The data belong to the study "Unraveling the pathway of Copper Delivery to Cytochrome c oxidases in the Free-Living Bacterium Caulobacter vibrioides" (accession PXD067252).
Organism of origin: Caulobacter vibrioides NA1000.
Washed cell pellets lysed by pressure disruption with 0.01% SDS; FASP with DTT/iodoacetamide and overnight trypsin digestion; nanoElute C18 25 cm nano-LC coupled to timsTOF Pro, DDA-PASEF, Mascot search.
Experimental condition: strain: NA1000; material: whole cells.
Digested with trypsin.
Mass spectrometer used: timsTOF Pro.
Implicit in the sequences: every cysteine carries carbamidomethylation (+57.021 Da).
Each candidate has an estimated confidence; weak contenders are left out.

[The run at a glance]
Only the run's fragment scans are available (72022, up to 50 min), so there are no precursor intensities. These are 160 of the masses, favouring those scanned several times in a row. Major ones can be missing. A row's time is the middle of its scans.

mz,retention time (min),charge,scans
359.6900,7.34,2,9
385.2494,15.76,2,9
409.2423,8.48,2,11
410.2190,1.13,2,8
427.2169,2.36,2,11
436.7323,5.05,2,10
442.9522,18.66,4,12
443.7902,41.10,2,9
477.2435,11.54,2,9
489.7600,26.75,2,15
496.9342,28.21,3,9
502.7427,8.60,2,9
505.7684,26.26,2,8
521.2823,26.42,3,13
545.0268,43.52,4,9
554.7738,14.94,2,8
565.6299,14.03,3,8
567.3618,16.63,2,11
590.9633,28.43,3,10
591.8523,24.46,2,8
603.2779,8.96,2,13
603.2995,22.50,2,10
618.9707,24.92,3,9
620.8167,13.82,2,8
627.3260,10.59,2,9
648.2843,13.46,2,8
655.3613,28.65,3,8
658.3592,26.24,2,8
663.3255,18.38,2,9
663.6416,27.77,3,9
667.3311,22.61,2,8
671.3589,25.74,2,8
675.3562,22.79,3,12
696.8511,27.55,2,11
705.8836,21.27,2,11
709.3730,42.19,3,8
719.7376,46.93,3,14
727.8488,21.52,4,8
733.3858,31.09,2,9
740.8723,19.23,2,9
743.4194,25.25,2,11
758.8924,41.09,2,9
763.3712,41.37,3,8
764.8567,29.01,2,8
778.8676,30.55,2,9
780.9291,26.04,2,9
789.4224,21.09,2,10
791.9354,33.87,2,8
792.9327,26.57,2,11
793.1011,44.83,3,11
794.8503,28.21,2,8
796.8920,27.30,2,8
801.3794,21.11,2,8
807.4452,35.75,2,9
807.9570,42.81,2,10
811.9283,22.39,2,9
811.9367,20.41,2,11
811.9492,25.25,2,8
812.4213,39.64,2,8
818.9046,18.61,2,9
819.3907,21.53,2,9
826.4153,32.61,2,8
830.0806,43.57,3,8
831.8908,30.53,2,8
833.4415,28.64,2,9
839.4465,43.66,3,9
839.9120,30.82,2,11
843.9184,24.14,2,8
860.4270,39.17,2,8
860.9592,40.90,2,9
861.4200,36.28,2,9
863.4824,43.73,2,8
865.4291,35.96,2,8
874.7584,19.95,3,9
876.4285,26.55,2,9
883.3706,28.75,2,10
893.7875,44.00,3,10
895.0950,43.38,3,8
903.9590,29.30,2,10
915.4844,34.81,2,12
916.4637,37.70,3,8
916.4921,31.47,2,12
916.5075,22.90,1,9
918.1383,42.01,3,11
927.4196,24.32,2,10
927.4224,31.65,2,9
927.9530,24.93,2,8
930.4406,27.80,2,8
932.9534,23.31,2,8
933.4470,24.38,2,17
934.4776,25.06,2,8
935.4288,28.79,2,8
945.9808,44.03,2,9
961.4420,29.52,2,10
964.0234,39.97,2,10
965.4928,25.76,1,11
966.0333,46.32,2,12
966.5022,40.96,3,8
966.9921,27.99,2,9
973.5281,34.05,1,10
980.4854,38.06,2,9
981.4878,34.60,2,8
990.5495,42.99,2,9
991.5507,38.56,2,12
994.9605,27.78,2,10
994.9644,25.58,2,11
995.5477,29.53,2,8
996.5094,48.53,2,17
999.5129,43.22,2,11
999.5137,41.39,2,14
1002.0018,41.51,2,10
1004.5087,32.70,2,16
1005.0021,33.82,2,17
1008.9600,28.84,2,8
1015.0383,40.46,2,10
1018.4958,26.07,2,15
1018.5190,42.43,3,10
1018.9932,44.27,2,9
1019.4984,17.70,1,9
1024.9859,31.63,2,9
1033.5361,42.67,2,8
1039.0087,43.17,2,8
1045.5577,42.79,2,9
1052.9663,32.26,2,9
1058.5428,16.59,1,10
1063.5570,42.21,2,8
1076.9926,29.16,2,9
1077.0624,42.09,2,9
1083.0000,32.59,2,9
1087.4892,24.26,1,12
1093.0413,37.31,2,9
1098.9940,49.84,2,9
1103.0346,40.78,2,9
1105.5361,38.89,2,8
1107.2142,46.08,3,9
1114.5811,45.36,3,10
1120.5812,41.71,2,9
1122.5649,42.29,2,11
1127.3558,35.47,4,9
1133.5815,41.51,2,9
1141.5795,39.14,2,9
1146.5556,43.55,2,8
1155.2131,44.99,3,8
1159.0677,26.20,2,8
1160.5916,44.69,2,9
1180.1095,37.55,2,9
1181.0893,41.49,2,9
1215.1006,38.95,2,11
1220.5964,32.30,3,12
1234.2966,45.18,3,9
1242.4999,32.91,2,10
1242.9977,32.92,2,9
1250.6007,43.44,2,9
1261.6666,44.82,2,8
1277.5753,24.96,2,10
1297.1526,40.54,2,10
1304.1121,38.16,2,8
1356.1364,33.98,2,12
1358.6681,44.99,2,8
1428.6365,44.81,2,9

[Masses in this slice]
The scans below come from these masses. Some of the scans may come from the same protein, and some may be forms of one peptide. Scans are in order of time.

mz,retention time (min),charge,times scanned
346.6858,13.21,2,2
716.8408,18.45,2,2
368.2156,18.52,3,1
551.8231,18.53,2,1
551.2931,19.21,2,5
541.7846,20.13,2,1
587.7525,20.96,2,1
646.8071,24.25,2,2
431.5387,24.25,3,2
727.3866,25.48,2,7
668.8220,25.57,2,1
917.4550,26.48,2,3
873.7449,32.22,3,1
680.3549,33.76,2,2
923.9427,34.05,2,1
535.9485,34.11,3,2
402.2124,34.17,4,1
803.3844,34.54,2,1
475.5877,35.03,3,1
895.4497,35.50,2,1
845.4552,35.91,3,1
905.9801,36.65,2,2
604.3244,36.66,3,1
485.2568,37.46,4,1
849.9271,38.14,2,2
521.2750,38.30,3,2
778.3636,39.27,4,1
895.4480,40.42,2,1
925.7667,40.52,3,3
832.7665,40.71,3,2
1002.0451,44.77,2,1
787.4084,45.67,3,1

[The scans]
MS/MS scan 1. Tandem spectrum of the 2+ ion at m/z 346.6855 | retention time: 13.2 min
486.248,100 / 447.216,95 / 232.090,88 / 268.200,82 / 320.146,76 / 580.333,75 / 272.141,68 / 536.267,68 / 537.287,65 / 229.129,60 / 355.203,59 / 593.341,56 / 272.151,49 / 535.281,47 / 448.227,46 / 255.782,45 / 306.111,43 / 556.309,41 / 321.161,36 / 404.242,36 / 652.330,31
Candidate: no peptide assigned

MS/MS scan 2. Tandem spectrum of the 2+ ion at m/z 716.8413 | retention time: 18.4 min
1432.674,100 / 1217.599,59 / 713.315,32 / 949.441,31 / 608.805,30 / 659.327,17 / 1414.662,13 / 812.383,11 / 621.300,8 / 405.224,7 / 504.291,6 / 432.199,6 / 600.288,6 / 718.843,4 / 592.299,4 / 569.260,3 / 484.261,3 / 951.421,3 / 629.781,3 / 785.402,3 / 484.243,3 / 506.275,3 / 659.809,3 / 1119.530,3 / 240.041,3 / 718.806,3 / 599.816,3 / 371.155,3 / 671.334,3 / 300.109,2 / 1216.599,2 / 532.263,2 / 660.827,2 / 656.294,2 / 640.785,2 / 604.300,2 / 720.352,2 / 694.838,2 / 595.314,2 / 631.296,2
Candidate: DTPGIHVSGHPCR [confident]
From: Metal-dependent hydrolase (CCNA_02012, A0A0H3C8R5)
Interpreted peaks: precursor (1432.674); y6 (713.315); y8 (949.441); y11 2+ (608.805); y12 2+ (659.327); y7 (812.383); b6 (621.300); int(PGIH) (405.224); int(PGIHV) (504.291); y3 (432.199); y11-NH3 2+ (600.288); y4 (569.260); b12 2+ (629.781); b5 (484.243); b4 (371.155); y11 (1216.599)

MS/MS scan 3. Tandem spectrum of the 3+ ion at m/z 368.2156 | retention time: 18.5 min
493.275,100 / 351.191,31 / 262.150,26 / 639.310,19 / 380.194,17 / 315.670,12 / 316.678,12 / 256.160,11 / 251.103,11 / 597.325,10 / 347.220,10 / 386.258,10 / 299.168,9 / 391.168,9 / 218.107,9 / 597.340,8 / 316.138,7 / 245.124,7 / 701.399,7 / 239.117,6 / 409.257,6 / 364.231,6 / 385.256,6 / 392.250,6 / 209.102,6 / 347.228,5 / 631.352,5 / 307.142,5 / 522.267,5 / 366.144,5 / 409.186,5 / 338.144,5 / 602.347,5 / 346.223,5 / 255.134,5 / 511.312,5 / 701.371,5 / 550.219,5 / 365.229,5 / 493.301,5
Candidate: HLIEHAALAK [tentative]
From: Metal-dependent hydrolase (CCNA_02012, A0A0H3C8R5), if the peptide is right
Interpreted peaks: b4 (493.275); b6 2+ (351.191); int(IEH) (380.194); b5 2+ (315.670); b3 (364.231); int(EHA) (338.144); b3-H2O (346.223); b6 (701.371)

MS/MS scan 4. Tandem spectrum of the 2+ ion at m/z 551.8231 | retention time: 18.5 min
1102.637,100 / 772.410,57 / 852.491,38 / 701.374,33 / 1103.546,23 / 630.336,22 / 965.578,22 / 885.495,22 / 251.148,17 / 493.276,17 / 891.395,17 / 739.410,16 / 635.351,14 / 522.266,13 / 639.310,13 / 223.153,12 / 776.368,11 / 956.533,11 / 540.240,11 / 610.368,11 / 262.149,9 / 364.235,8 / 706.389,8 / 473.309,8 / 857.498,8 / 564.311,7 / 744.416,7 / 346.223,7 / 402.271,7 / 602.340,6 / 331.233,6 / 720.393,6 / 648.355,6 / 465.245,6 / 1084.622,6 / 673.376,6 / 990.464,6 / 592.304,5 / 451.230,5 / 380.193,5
Candidate: HLIEHAALAK [confident]
From: Metal-dependent hydrolase (CCNA_02012, A0A0H3C8R5)
Interpreted peaks: precursor (1102.637); b7 (772.410); y8 (852.491); b6 (701.374); b5 (630.336); y9 (965.578); b8 (885.495); b2 (251.148); b4 (493.276); y7 (739.410); a2 (223.153); b9 (956.533); y6 (610.368); b3 (364.235); y5 (473.309); a8 (857.498); a7 (744.416); b3-H2O (346.223); y4 (402.271); a5 (602.340); y3 (331.233); a6 (673.376); int(IEHA) (451.230); int(IEH) (380.193)

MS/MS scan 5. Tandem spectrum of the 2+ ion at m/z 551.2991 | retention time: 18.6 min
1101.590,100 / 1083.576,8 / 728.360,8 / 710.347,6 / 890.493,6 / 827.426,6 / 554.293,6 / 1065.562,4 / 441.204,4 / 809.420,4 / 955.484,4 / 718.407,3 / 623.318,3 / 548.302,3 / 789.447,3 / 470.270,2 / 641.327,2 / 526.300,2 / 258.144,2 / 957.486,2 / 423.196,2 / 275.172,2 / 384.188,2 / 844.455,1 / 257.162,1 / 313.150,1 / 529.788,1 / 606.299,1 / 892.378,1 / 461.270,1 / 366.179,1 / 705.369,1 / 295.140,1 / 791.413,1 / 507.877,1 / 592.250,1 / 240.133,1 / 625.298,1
Candidate: QT[Dehydrated]TAGLSSVQK [fairly confident]
From: Phospho-N-acetylmuramoyl-pentapeptide-transferase (mraY, B8H097)
Interpreted peaks: precursor (1101.590); b8 (728.360); b8-H2O (710.347); y9 (890.493); b9 (827.426); b6 (554.293); b5 (441.204); b9-H2O (809.420); b10 (955.484); y7 (718.407); b7-H2O (623.318); y5 (548.302); y8 (789.447); b7 (641.327); a6 (526.300); y2-NH3 (258.144); b5-H2O (423.196); y2 (275.172); b4 (384.188); y2-H2O (257.162); b3 (313.150); y4 (461.270); b4-H2O (366.179); b3-H2O (295.140)

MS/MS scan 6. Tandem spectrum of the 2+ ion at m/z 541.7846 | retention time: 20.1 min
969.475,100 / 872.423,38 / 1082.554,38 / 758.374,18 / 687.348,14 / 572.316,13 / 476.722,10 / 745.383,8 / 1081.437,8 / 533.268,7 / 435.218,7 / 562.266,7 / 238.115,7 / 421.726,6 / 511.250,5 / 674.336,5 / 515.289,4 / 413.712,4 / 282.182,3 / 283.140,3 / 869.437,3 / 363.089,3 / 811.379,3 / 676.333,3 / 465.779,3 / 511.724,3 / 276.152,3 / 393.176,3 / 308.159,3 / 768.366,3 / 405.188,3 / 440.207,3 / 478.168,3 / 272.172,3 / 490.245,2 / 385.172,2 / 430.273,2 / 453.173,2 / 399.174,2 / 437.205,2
Candidate: IPNADGSVGPR [confident]
From: 3-methylmercaptopropionyl-CoA dehydrogenase (CCNA_00078, A0A0H3C3Q3)
Interpreted peaks: y10 (969.475); y9 (872.423); precursor (1082.554); y8 (758.374); y7 (687.348); y6 (572.316); y10-NH3 2+ (476.722); precursor-NH3 2+ (533.268); b5 (511.250); y5 (515.289); int(PNA) (283.140); b3-NH3 (308.159); y2 (272.172)

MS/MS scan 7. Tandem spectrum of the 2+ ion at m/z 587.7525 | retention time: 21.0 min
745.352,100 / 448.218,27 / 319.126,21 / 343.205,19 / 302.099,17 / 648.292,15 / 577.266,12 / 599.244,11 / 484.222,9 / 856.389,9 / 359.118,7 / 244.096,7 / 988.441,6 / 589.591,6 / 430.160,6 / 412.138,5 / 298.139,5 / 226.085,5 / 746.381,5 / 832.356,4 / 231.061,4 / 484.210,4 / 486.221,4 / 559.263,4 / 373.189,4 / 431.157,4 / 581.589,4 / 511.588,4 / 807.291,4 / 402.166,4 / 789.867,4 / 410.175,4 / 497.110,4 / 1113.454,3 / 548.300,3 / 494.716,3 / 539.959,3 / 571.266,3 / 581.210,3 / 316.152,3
Candidate: ADDQPAEWDK [confident]
From: Carboxypeptidase S (CCNA_00773, A0A0H3C6J6)
Interpreted peaks: y6 (745.352); y3 (448.218); b3 (302.099); y5 (648.292); y4 (577.266); int(PAEWD) (599.244); int(PAEW) (484.222); y7-NH3 (856.389); int(DDQ) (359.118); y8 (988.441); b4 (430.160); b4-H2O (412.138); int(PAE) (298.139); int(DD) (231.061); int(EWD) (431.157); a4 (402.166); y8 2+ (494.716); b6-NH3 (581.210)

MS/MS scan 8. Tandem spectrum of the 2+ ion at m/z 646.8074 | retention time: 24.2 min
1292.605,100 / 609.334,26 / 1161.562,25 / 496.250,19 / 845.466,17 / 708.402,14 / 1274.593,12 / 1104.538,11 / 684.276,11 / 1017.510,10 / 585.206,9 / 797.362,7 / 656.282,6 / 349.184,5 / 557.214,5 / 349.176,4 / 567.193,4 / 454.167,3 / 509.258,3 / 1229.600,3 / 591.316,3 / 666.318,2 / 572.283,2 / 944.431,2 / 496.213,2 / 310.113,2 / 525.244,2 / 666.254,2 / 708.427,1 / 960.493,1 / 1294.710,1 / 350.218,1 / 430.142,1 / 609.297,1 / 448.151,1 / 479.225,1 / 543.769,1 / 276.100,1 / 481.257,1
Candidate: MGSGDHVIFSSR [confident]
From: Metal-dependent hydrolase (CCNA_02012, A0A0H3C8R5)
Interpreted peaks: precursor (1292.605); y5 (609.334); y11 (1161.562); y4 (496.250); y7 (845.466); y6 (708.402); y10 (1104.538); b7 (684.276); y9 (1017.510); b6 (585.206); b8 (797.362); a7 (656.282); y3 (349.184); a6 (557.214); b6-H2O (567.193); y9 2+ (509.258); y5-H2O (591.316); y11-H2O 2+ (572.283); b9 (944.431); int(GDH) (310.113); y8 (960.493); int(HVI) (350.218); b5-H2O (430.142); b5 (448.151); y4-NH3 (479.225); y10-H2O 2+ (543.769); b3 (276.100)

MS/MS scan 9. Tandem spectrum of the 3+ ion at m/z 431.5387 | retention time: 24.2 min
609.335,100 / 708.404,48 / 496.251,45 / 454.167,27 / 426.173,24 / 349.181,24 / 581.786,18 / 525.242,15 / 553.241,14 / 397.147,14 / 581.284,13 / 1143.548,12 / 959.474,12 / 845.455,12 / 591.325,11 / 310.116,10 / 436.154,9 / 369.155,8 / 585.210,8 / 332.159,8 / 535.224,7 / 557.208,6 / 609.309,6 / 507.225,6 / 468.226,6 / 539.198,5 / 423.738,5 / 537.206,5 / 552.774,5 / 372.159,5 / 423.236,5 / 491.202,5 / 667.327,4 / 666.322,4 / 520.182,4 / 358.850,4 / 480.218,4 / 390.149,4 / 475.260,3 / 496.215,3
Same neutral mass as scan 8, at another charge and at about the same time. Recurring here: that scan's b6, y3, y4, y5, y6 and y7.
Candidate: MGSGDHVIFSSR [confident]
From: Metal-dependent hydrolase (CCNA_02012, A0A0H3C8R5)
Interpreted peaks: y5 (609.335); y6 (708.404); y4 (496.251); y3 (349.181); y11 2+ iso1 (581.786); int(SGDH) (397.147); y11 2+ (581.284); y11-H2O (1143.548); y7 (845.455); y5-H2O (591.325); int(GDH) (310.116); b6 (585.210); y3-NH3 (332.159); b10-H2O 2+ (507.225); y10 2+ (552.774); y7 2+ (423.236)

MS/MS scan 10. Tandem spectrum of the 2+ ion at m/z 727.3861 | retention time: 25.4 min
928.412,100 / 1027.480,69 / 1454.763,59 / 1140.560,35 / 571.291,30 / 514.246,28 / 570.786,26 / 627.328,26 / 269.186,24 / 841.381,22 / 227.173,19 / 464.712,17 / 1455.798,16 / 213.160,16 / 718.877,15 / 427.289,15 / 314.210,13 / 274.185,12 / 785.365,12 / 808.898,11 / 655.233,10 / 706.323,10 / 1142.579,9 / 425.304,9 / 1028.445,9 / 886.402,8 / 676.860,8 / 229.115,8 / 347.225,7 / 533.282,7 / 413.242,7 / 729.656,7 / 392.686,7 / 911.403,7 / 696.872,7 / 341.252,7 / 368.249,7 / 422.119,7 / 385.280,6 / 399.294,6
Candidate: TVIIVSGHDEEVR [confident]
From: Carboxypeptidase S (CCNA_00773, A0A0H3C6J6)
Interpreted peaks: y8 (928.412); y9 (1027.480); y10 (1140.560); y10 2+ iso1 (571.291); y9 2+ (514.246); y10 2+ (570.786); y11 2+ (627.328); y7 (841.381); y8 2+ (464.712); int(VI) (213.160); precursor-NH3 2+ (718.877); b4 (427.289); b3 (314.210); y2 (274.185); y12 2+ (676.860); y6 2+ (392.686); y8-NH3 (911.403); a4 (399.294)

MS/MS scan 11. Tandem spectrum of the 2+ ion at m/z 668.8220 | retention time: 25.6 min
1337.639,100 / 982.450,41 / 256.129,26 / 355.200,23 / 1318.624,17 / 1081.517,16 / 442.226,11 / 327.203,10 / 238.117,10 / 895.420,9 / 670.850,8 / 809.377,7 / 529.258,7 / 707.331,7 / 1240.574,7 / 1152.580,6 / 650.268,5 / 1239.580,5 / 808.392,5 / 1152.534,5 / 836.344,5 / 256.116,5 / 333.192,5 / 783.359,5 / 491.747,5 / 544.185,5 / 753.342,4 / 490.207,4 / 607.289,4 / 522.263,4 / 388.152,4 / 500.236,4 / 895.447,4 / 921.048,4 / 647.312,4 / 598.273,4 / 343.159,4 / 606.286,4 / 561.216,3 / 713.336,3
Candidate: PSAVSSTTSDAWK [confident]
From: Carboxypeptidase S (CCNA_00773, A0A0H3C6J6)
Interpreted peaks: y9 (982.450); b3 (256.129); b4 (355.200); y10 (1081.517); b5 (442.226); a4 (327.203); b3-H2O (238.117); y8 (895.420); b6 (529.258); y6 (707.331); y12 iso1 (1240.574); y12 (1239.580); y7 (808.392); y11 (1152.534); y2 (333.192); y5 (606.286); b8-H2O (713.336)

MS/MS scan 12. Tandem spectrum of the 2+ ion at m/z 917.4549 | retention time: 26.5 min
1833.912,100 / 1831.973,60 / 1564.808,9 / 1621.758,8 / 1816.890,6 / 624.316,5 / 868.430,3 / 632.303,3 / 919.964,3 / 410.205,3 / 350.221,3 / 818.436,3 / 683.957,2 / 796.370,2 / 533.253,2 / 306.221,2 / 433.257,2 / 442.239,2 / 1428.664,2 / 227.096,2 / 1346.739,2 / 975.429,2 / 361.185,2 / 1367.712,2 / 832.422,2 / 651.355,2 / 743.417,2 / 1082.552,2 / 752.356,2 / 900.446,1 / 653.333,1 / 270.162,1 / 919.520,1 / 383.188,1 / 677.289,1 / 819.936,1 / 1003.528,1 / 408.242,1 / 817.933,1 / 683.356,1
Candidate: VIHGTDEHISLDNVER [fairly confident]
From: Carboxypeptidase S (CCNA_00773, A0A0H3C6J6)
Interpreted peaks: precursor (1833.912); y14 (1621.758); y5 (632.303); b3 (350.221); y7 (832.422); y9 (1082.552); b7 (752.356)

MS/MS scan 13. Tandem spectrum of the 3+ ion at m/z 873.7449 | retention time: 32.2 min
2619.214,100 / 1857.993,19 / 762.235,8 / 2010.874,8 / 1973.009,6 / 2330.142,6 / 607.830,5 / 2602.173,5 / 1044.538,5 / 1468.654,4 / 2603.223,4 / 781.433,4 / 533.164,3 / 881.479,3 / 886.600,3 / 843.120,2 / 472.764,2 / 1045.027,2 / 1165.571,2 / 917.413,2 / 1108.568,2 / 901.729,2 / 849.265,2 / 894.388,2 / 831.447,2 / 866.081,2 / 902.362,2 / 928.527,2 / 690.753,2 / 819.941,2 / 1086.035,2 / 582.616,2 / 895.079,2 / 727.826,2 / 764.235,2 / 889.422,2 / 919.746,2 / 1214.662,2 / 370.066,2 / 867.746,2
Candidate: CEDQNDPAEPLHPTALPVHHWR [fairly confident]
From: GT1 family glyscosyl transferase (CCNA_01055, A0A0H3C5D1)
Interpreted peaks: precursor (2619.214); y16 (1857.993); b6 (762.235); y17 (1973.009); y20 (2330.142); b4 (533.164); y7 2+ (472.764); y20 2+ (1165.571); precursor-H2O 3+ (867.746)

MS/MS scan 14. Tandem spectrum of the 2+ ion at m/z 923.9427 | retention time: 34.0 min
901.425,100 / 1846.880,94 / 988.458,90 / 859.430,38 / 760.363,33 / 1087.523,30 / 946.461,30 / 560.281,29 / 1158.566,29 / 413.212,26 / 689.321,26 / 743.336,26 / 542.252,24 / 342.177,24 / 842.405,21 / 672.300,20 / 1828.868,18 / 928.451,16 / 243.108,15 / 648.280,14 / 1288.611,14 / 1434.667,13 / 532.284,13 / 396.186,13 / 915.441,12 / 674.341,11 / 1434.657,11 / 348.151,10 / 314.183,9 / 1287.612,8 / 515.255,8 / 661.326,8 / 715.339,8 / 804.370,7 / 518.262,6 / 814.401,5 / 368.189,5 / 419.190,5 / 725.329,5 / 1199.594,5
Candidate: NAGVAFEAVSPGVDEDAAK [confident]
From: Nucleoside triphosphate pyrophosphatase (CC_0002, Q9AC58)
Interpreted peaks: y9 (901.425); precursor (1846.880); y10 (988.458); b9 (859.430); b8 (760.363); y11 (1087.523); b10 (946.461); b6 (560.281); y12 (1158.566); b5 (413.212); b7 (689.321); b8-NH3 (743.336); b4 (342.177); b9-NH3 (842.405); b7-NH3 (672.300); b10-H2O (928.451); b3 (243.108); y6 (648.280); y14 (1434.667); a6 (532.284); b5-NH3 (396.186); precursor-NH3 2+ (915.441); int(AFE) (348.151); a4 (314.183); y13 (1287.612); a7 (661.326); y8 (804.370); int(AFEA) (419.190); b13 (1199.594)

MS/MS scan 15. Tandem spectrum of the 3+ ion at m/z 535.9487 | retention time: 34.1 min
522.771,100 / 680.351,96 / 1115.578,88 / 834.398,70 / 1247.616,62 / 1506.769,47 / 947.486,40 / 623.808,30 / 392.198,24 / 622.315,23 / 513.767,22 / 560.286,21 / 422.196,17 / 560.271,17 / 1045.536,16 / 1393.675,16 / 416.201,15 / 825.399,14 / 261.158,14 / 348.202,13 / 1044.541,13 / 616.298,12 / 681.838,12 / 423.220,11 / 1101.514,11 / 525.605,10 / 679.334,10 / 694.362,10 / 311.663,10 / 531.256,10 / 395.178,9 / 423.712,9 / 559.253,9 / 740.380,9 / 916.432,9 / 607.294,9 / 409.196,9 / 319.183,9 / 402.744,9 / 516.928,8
Candidate: VFLMAPIHHHFEK [confident]
From: Phospho-N-acetylmuramoyl-pentapeptide-transferase (mraY, B8H097)
Interpreted peaks: y8 2+ (522.771); y11 2+ (680.351); y9 (1115.578); y6 (834.398); y12 (1506.769); y7 (947.486); y10 2+ (623.808); int(FLM) (392.198); y8-H2O 2+ (513.767); y4 (560.286); int(HHF) (422.196); y8 iso1 (1045.536); int(FL) (261.158); int(PIH) (348.202); y8 (1044.541); y3 (423.220); y5-H2O (679.334); int(HHHF) (559.253); y6-NH3 2+ (409.196)

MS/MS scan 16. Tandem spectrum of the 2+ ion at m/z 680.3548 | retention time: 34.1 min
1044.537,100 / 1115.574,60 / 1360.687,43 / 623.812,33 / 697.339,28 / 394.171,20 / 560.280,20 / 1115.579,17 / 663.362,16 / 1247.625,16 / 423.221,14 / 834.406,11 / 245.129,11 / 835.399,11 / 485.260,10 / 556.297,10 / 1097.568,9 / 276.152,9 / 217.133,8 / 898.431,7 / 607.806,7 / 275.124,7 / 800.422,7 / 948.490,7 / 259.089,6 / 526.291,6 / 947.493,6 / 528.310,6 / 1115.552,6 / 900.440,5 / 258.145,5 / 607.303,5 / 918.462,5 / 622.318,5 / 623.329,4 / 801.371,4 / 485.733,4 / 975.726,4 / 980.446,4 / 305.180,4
Against scan 15, the neutral mass is about 246.13 Da lighter. Shared peaks include that scan's y3, y4, y6, y7, y8, y9 and y10 2+.
Candidate: LMAPIHHHFEK [confident]
From: Phospho-N-acetylmuramoyl-pentapeptide-transferase (mraY, B8H097)
Interpreted peaks: y8 (1044.537); y9 (1115.574); y10 2+ (623.812); y5 (697.339); y4 (560.280); b6 (663.362); y3 (423.221); y6 (834.406); b2 (245.129); int(PIHH) (485.260); y9-H2O (1097.568); y2 (276.152); a2 (217.133); b10 2+ iso1 (607.806); int(HH) (275.124); b7 (800.422); y7 iso1 (948.490); y7 (947.493); y2-H2O (258.145); b10 2+ (607.303); int(PIHHH) (622.318)

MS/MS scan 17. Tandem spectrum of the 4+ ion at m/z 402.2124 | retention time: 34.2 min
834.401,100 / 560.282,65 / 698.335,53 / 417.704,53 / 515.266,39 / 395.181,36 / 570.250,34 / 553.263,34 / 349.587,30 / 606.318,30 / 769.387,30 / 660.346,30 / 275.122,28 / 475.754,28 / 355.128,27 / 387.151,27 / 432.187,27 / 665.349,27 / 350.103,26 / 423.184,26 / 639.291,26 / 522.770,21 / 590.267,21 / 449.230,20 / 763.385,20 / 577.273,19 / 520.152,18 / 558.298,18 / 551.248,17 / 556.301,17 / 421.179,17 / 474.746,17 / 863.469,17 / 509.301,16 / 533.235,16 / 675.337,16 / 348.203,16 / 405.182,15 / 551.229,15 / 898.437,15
Same neutral mass as scan 15, at another charge and at about the same time. Recurring here: that scan's y4, y6 and y8 2+.
Candidate: VFLMAPIHHHFEK [fairly confident]
From: Phospho-N-acetylmuramoyl-pentapeptide-transferase (mraY, B8H097)
Interpreted peaks: y6 (834.401); y4 (560.282); y6 2+ (417.704); int(PIHHHF) (769.387); y8 2+ (522.770); y9 2+ (558.298); int(PIH) (348.203)

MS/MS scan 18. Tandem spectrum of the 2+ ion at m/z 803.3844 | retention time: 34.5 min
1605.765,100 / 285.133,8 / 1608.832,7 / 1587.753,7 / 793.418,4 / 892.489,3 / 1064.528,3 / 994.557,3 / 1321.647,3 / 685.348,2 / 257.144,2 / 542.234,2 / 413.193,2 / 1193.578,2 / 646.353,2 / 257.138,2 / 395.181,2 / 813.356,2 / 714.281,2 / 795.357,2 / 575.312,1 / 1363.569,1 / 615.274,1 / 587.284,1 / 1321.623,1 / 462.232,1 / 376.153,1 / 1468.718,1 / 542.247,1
Candidate: HFQEGDVFALSAER [confident]
From: DNA (cytosine-5-)-methyltransferase (CCNA_03741, A0A0H3CFS9)
Interpreted peaks: precursor (1605.765); b2 (285.133); y7 (793.418); y8 (892.489); y10 (1064.528); y12 (1321.647); b4 (542.234); b3 (413.193); y11 (1193.578); y6 (646.353); a2 (257.138); b3-H2O (395.181); b7 (813.356); b6 (714.281); y5 (575.312); y4 (462.232); y13 (1468.718)

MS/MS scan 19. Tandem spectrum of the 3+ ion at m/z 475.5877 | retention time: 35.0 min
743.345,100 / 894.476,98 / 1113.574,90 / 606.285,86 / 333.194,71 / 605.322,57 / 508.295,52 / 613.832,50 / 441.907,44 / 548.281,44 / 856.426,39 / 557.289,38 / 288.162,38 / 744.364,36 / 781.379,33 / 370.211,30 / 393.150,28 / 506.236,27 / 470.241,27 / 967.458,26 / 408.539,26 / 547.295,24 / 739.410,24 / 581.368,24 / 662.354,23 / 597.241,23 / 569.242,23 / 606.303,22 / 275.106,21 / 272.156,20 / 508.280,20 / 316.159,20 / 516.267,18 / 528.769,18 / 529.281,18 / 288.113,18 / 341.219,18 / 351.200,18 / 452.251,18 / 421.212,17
Candidate: TPLGTVLHTGDWK [confident]
From: Metal-dependent hydrolase (CCNA_02012, A0A0H3C8R5)
Interpreted peaks: y6 (743.345); y10 (1113.574); y5 (606.285); y2 (333.194); y11-NH3 2+ (605.322); y11 2+ (613.832); y12 3+ (441.907); y10-H2O 2+ (548.281); y7 (856.426); y10 2+ (557.289); int(PLGTVL) (581.368); y12 2+ (662.354); y9 2+ (528.769); b4-H2O (351.200); b5-H2O (452.251)

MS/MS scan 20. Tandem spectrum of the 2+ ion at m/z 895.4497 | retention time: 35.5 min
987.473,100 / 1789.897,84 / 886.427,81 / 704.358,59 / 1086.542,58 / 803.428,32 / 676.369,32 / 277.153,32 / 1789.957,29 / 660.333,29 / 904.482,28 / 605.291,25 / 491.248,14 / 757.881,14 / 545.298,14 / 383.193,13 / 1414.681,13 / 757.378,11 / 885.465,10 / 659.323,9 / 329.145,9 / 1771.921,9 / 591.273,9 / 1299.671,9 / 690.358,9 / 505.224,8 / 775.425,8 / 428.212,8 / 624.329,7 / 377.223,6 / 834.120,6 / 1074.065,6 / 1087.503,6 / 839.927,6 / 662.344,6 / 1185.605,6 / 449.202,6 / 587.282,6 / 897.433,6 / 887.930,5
Candidate: LYVDGGVVTPEN[Deamidated]GEALR [confident]
From: Metal-dependent hydrolase (CCNA_02012, A0A0H3C8R5)
Interpreted peaks: y9 (987.473); precursor (1789.897); y8 (886.427); b7 (704.358); y10 (1086.542); b8 (803.428); a7 (676.369); b2 (277.153); y6 (660.333); b9 (904.482); b6 (605.291); b4 (491.248); y15 2+ iso1 (757.881); y5 (545.298); y14 (1414.681); y15 2+ (757.378); int(VDGG) (329.145); y13 (1299.671); y11 (1185.605); b6-H2O (587.282)

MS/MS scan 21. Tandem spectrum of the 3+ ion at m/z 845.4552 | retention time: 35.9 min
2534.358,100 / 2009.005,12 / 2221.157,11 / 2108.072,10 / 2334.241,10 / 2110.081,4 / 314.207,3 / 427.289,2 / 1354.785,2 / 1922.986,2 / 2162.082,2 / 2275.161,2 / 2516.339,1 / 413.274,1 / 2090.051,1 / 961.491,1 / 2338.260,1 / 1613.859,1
Relative to scan 10, the neutral mass is about 1080.59 Da heavier. The peaks in common include that scan's b3 and b4. Shifted by that mass: scan 10's y2 to 1354.785 (y14 here), y8 to 2009.005 (y20 here), y9 to 2108.072 (y21 here), y10 to 2221.157 (y22 here).
Candidate: TVIIVSGHDEEVRGEGAQAAAALLK [fairly confident]
From: Carboxypeptidase S (CCNA_00773, A0A0H3C6J6)
Interpreted peaks: precursor (2534.358); y20 (2009.005); y22 (2221.157); y21 (2108.072); y23 (2334.241); b3 (314.207); b4 (427.289); y14 (1354.785); b22 (2162.082); b23 (2275.161); int(IIVS) (413.274); y21-H2O (2090.051); y19 2+ (961.491)

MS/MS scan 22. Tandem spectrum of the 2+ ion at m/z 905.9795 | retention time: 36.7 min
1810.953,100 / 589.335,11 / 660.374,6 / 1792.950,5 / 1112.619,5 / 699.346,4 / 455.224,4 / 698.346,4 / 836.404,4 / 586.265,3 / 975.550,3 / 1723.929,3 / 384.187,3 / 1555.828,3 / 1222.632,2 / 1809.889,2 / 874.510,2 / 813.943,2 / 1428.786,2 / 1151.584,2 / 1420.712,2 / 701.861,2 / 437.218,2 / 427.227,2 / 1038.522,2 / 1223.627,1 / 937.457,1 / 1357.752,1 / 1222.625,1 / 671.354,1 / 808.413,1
Candidate: SPAGAAMLHTTIAPTMLK [confident]
From: Carboxypeptidase S (CCNA_00773, A0A0H3C6J6)
Interpreted peaks: precursor (1810.953); y5 (589.335); y6 (660.374); y10 (1112.619); b8 (699.346); b6 (455.224); b9 (836.404); b7 (586.265); y9 (975.550); y17 (1723.929); b5 (384.187); y15 (1555.828); y8 (874.510); y16 2+ (813.943); b12 (1151.584); b15 (1420.712); b15-H2O 2+ (701.861); b6-H2O (437.218); a6 (427.227); b13 iso1 (1223.627); b10 (937.457); b13 (1222.625); a8 (671.354); a9 (808.413)

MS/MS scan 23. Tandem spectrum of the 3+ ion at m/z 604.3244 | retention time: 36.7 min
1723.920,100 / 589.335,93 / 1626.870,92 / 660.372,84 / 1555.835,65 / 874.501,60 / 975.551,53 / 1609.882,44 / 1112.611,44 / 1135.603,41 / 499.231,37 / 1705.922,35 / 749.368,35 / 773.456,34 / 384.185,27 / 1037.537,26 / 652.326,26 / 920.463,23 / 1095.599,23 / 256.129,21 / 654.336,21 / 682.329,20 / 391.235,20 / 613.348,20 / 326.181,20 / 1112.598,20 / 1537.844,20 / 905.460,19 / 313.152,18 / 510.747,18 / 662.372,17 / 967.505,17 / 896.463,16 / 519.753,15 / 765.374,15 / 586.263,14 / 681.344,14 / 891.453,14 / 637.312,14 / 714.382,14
The same neutral mass as scan 22, at another charge and at about the same time. The peaks in common include scan 22's b7, y5, y6, y8, y9, y10, y15 and y17.
Candidate: SPAGAAMLHTTIAPTMLK [confident]
From: Carboxypeptidase S (CCNA_00773, A0A0H3C6J6)
Interpreted peaks: y17 (1723.920); y5 (589.335); y16 (1626.870); y6 (660.372); y15 (1555.835); y8 (874.501); y9 (975.551); y10 (1112.611); int(PAGAAM) (499.231); y17-H2O (1705.922); y7 (773.456); b5 (384.185); b3 (256.129); y3 (391.235); y11 2+ (613.348); b4 (313.152); b11-H2O 2+ (510.747); b11 2+ (519.753); b7 (586.263); b8-H2O (681.344); y13 2+ (714.382)

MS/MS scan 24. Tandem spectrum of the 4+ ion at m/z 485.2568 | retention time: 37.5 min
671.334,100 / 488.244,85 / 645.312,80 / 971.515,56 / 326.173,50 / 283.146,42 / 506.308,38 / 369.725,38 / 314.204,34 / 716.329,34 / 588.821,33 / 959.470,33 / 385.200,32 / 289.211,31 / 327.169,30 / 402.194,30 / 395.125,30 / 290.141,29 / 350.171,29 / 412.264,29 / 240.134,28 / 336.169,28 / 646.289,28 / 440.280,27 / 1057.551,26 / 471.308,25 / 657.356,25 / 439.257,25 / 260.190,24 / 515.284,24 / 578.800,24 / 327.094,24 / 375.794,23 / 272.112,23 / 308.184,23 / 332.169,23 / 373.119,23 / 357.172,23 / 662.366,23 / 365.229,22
Candidate: AKEAVGDLPVELAFEGHR [tentative]
From: Carboxypeptidase S (CCNA_00773, A0A0H3C6J6), if the peptide is right
Interpreted peaks: b7 (671.334); y5 (645.312); int(DLP) (326.173); b7-H2O 2+ (327.169); y6-NH3 2+ (350.171); b7 2+ (336.169); y9 (1057.551); int(PVELAF) (657.356); int(LPVE) (439.257)

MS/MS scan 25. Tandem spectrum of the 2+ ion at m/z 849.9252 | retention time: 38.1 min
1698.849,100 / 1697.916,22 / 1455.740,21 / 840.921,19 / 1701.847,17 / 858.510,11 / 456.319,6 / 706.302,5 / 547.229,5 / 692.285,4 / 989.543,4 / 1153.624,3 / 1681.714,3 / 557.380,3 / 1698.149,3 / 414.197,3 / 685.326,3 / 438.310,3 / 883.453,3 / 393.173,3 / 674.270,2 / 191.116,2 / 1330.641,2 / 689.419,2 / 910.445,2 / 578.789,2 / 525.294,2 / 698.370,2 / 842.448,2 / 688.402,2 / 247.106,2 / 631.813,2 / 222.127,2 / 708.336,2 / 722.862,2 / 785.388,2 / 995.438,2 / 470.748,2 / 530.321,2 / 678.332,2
Candidate: EKSSDYMGLMTPVLK [fairly confident]
From: 3-methylmercaptopropionyl-CoA dehydrogenase (CCNA_00078, A0A0H3C3Q3)
Interpreted peaks: precursor-H2O 2+ (840.921); y8 (858.510); y4 (456.319); b5 (547.229); b6-H2O (692.285); y9 (989.543); b4-H2O (414.197); y6 (688.402); y14 2+ (785.388)

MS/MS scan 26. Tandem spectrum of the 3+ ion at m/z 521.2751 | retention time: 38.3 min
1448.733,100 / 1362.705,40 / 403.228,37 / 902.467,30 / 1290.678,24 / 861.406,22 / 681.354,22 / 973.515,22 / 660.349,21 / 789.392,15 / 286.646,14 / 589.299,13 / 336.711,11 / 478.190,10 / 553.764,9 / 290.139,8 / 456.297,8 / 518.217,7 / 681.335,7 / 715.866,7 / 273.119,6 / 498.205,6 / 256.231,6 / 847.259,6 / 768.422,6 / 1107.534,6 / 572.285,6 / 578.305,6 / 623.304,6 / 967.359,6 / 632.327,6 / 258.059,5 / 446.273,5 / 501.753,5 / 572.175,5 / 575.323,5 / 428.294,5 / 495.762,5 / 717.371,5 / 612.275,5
Candidate: LSVRPFSDAWLDR [confident]
From: Nucleoside triphosphate pyrophosphatase (CC_0002, Q9AC58)
Interpreted peaks: y12 (1448.733); y3 (403.228); b8 (902.467); y11 2+ (681.354); b9 (973.515); y5 (660.349); y4-NH3 2+ (286.646); y4 (589.299); y9 2+ (553.764); b4 (456.297); y12-H2O 2+ (715.866); y2-NH3 (273.119); y4-NH3 (572.285); y10-NH3 2+ (623.304)

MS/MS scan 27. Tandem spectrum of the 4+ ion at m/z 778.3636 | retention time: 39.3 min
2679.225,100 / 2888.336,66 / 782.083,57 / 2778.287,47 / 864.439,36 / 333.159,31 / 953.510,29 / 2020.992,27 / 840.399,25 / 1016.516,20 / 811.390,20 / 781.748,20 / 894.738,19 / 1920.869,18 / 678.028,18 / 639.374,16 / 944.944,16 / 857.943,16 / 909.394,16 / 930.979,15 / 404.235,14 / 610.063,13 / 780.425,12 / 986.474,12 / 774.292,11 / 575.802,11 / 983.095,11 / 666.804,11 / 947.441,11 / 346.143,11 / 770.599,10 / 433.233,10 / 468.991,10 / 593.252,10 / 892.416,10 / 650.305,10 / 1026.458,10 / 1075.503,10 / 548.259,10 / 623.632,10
Candidate: GFQVCSNAVQVHGGSGFTEHFPVSQFMR [fairly confident]
From: 3-methylmercaptopropionyl-CoA dehydrogenase (CCNA_00078, A0A0H3C3Q3)
Interpreted peaks: y24 (2679.225); y26-H2O (2888.336); y25 (2778.287); y7 (864.439); b3 (333.159); y23 3+ (840.399); y22 3+ (811.390); y17 (1920.869); y16 2+ (892.416); y5-H2O (650.305)

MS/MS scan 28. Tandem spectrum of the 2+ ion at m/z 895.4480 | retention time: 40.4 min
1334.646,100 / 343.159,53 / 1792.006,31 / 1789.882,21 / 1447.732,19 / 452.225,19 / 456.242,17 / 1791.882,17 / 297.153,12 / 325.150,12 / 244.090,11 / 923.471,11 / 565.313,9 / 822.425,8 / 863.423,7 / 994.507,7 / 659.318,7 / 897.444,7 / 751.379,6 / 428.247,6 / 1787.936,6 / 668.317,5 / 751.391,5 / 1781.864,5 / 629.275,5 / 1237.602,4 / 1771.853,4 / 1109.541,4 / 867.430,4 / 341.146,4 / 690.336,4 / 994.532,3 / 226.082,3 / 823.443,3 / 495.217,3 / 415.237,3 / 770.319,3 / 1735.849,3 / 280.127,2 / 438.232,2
Candidate: ENVLPQDATAWINYR [confident]
From: Carboxypeptidase S (CCNA_00773, A0A0H3C6J6)
Interpreted peaks: y11 (1334.646); b3 (343.159); precursor (1789.882); y12 (1447.732); y3 (452.225); b4 (456.242); b3-H2O (325.150); b2 (244.090); y7 (923.471); y4 (565.313); y6 (822.425); y8 (994.507); y11-NH3 2+ (659.318); a4 (428.247); y5 (751.391); y10 (1237.602); y9 (1109.541); b8 (867.430); int(PQD) (341.146); b2-H2O (226.082); b4-H2O (438.232)

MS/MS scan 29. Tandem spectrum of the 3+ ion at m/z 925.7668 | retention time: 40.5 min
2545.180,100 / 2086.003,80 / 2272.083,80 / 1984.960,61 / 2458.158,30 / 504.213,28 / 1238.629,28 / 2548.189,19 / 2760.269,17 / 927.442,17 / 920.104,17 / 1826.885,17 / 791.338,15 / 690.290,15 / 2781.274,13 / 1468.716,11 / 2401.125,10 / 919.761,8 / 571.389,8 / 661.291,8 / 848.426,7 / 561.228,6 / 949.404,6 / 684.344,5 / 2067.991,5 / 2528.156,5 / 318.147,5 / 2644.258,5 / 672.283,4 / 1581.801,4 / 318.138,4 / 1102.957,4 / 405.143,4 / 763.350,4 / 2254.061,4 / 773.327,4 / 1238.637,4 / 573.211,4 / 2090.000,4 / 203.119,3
Candidate: MVSGEWTGTMNLTEPHCGTDLGLLR [confident]
From: 3-methylmercaptopropionyl-CoA dehydrogenase (CCNA_00078, A0A0H3C3Q3)
Interpreted peaks: y23 (2545.180); y19 (2086.003); y20 (2272.083); y18 (1984.960); y22 (2458.158); b5 (504.213); y11 (1238.629); y16 (1826.885); b7 (791.338); b6 (690.290); y13 (1468.716); y21 (2401.125); precursor-H2O 3+ (919.761); y5 (571.389); y15 2+ (848.426); b9 (949.404); y12 2+ (684.344); y19-H2O (2067.991); y23-NH3 (2528.156); b3 (318.147); y24 (2644.258); b6-H2O (672.283); y14 (1581.801); b20 2+ (1102.957); y20-H2O (2254.061); b7-H2O (773.327); a2 (203.119)

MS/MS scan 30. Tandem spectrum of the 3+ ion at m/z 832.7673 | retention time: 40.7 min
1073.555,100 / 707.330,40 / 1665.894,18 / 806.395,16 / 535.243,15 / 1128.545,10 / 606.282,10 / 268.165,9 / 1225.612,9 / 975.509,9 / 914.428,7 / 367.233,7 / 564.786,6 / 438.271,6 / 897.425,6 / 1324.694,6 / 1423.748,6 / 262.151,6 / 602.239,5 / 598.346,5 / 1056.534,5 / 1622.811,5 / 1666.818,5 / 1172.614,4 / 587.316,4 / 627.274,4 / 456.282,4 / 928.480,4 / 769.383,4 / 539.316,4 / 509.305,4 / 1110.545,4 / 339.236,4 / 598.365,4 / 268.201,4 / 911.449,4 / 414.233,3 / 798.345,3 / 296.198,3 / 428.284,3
Candidate: TLAGLAADESQAPVVPGLVTAGTDSR [fairly confident]
From: Carboxypeptidase S (CCNA_00773, A0A0H3C6J6)
Interpreted peaks: y11 (1073.555); y7 (707.330); y8 (806.395); y5 (535.243); b12 (1128.545); y6 (606.282); b3-H2O (268.165); b13 (1225.612); int(APVV) (367.233); b5-H2O (438.271); b14 (1324.694); b15 (1423.748); y2 (262.151); y11-NH3 (1056.534); y12 (1172.614); b5 (456.282); int(PGLVTA) (539.316); b6-H2O (509.305); b12-H2O (1110.545); b7 (598.365); b10-H2O (911.449); int(PVV) (296.198); a5 (428.284)

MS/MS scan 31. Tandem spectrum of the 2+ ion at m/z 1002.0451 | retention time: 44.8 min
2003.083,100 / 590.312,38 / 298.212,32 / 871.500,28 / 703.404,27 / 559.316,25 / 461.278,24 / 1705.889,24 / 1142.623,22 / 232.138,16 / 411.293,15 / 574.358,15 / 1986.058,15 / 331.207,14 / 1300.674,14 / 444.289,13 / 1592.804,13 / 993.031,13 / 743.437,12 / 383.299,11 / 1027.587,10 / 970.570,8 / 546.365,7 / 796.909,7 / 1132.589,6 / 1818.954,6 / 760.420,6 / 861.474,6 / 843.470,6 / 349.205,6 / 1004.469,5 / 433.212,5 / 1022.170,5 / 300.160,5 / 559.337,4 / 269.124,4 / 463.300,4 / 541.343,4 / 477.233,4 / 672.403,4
Candidate: IALIYEGTN[Deamidated]GVQALDLVGR [confident]
From: 3-methylmercaptopropionyl-CoA dehydrogenase (CCNA_00078, A0A0H3C3Q3)
Interpreted peaks: precursor (2003.083); b3 (298.212); y8 (871.500); b6 (703.404); y5 (559.316); int(ALIY) (461.278); y16 (1705.889); y11 (1142.623); y2 (232.138); b4 (411.293); b5 (574.358); y3 (331.207); y13 (1300.674); y4 (444.289); y15 (1592.804); precursor-H2O 2+ (993.031); y7 (743.437); a4 (383.299); y10 (1027.587); y9 (970.570); a5 (546.365); y15 2+ (796.909); b11 (1132.589); y17 (1818.954); b7 (760.420); b8 (861.474); b8-H2O (843.470); y6 (672.403)

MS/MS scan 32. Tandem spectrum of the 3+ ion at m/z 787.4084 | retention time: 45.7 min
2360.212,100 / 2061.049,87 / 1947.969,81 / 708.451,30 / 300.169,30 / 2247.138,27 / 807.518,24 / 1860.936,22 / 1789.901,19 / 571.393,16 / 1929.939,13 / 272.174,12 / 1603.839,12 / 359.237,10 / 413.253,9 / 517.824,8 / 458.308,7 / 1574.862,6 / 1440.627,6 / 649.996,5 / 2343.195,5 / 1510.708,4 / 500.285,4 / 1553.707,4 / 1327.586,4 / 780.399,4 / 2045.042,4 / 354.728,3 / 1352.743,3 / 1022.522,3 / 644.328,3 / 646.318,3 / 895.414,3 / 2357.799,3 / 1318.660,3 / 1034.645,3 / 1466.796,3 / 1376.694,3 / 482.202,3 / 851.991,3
Candidate: IWISAGEHDMADNIVHLVLAR [confident]
From: 3-methylmercaptopropionyl-CoA dehydrogenase (CCNA_00078, A0A0H3C3Q3)
Interpreted peaks: precursor (2360.212); y19 (2061.049); y18 (1947.969); y6 (708.451); b2 (300.169); y20 (2247.138); y7 (807.518); y17 (1860.936); y16 (1789.901); y5 (571.393); y18-H2O (1929.939); a2 (272.174); y14 (1603.839); y3 (359.237); b3 (413.253); y9 2+ (517.824); y4 (458.308); b13 (1440.627); y18 3+ (649.996); b4 (500.285); b14 (1553.707); y6 2+ (354.728); y19-NH3 2+ (1022.522); b16 2+ (895.414); y9 (1034.645); y13 (1466.796)

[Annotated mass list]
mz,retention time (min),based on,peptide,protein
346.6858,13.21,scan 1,not assigned,-
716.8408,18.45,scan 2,DTPGIHVSGHPCR,Metal-dependent hydrolase (A0A0H3C8R5)
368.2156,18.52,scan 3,HLIEHAALAK (uncertain),"Metal-dependent hydrolase (A0A0H3C8R5), if the peptide is right"
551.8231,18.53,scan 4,HLIEHAALAK,Metal-dependent hydrolase (A0A0H3C8R5)
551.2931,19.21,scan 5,QT[Dehydrated]TAGLSSVQK,mraY
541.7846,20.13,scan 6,IPNADGSVGPR,3-methylmercaptopropionyl-CoA dehydrogenase (A0A0H3C3Q3)
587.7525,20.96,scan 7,ADDQPAEWDK,Carboxypeptidase S (A0A0H3C6J6)
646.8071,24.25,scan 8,MGSGDHVIFSSR,Metal-dependent hydrolase (A0A0H3C8R5)
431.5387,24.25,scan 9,MGSGDHVIFSSR,Metal-dependent hydrolase (A0A0H3C8R5)
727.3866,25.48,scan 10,TVIIVSGHDEEVR,Carboxypeptidase S (A0A0H3C6J6)
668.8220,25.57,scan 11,PSAVSSTTSDAWK,Carboxypeptidase S (A0A0H3C6J6)
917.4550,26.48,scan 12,VIHGTDEHISLDNVER,Carboxypeptidase S (A0A0H3C6J6)
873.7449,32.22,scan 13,CEDQNDPAEPLHPTALPVHHWR,GT1 family glyscosyl transferase (A0A0H3C5D1)
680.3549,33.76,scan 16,LMAPIHHHFEK,mraY
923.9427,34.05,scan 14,NAGVAFEAVSPGVDEDAAK,CC_0002
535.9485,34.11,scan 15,VFLMAPIHHHFEK,mraY
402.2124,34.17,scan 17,VFLMAPIHHHFEK,mraY
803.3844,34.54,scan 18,HFQEGDVFALSAER,DNA (cytosine-5-)-methyltransferase (A0A0H3CFS9)
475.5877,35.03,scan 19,TPLGTVLHTGDWK,Metal-dependent hydrolase (A0A0H3C8R5)
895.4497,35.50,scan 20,LYVDGGVVTPEN[Deamidated]GEALR,Metal-dependent hydrolase (A0A0H3C8R5)
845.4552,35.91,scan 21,TVIIVSGHDEEVRGEGAQAAAALLK,Carboxypeptidase S (A0A0H3C6J6)
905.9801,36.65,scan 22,SPAGAAMLHTTIAPTMLK,Carboxypeptidase S (A0A0H3C6J6)
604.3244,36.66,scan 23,SPAGAAMLHTTIAPTMLK,Carboxypeptidase S (A0A0H3C6J6)
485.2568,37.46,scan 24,AKEAVGDLPVELAFEGHR (uncertain),"Carboxypeptidase S (A0A0H3C6J6), if the peptide is right"
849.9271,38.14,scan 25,EKSSDYMGLMTPVLK,3-methylmercaptopropionyl-CoA dehydrogenase (A0A0H3C3Q3)
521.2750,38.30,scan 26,LSVRPFSDAWLDR,CC_0002
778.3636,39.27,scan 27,GFQVCSNAVQVHGGSGFTEHFPVSQFMR,3-methylmercaptopropionyl-CoA dehydrogenase (A0A0H3C3Q3)
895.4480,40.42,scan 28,ENVLPQDATAWINYR,Carboxypeptidase S (A0A0H3C6J6)
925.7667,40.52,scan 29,MVSGEWTGTMNLTEPHCGTDLGLLR,3-methylmercaptopropionyl-CoA dehydrogenase (A0A0H3C3Q3)
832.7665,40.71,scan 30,TLAGLAADESQAPVVPGLVTAGTDSR,Carboxypeptidase S (A0A0H3C6J6)
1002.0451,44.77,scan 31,IALIYEGTN[Deamidated]GVQALDLVGR,3-methylmercaptopropionyl-CoA dehydrogenase (A0A0H3C3Q3)
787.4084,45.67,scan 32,IWISAGEHDMADNIVHLVLAR,3-methylmercaptopropionyl-CoA dehydrogenase (A0A0H3C3Q3)

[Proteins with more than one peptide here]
- Scans 2, 4, 8, 9, 19 and 20: 5 peptides of Metal-dependent hydrolase (CCNA_02012, A0A0H3C8R5). These scans cover residues 158-170, 325-336, 364-376, 400-409 and 443-459 of its 559 residues. Scan 3 may belong here too.
- Scans 5, 15, 16 and 17: 3 peptides of Phospho-N-acetylmuramoyl-pentapeptide-transferase (mraY, B8H097). These scans cover residues 128-138 and 328-340 of its 370 residues.
- Scans 6, 25, 27, 29, 31 and 32: 6 peptides of 3-methylmercaptopropionyl-CoA dehydrogenase (CCNA_00078, A0A0H3C3Q3). These scans cover residues 154-178, 196-216, 236-246, 385-399, 406-433 and 437-455 of its 597 residues.
- Scans 7, 10, 11, 12, 21, 22, 23, 28 and 30: 8 peptides of Carboxypeptidase S (CCNA_00773, A0A0H3C6J6). These scans cover residues 72-81, 186-210, 330-347, 352-366, 400-438 and 462-477 of its 492 residues. Scan 24 may belong here too.
- Scans 14 and 26: 2 peptides of Nucleoside triphosphate pyrophosphatase (CC_0002, Q9AC58). These scans cover residues 21-39 and 131-143 of its 199 residues.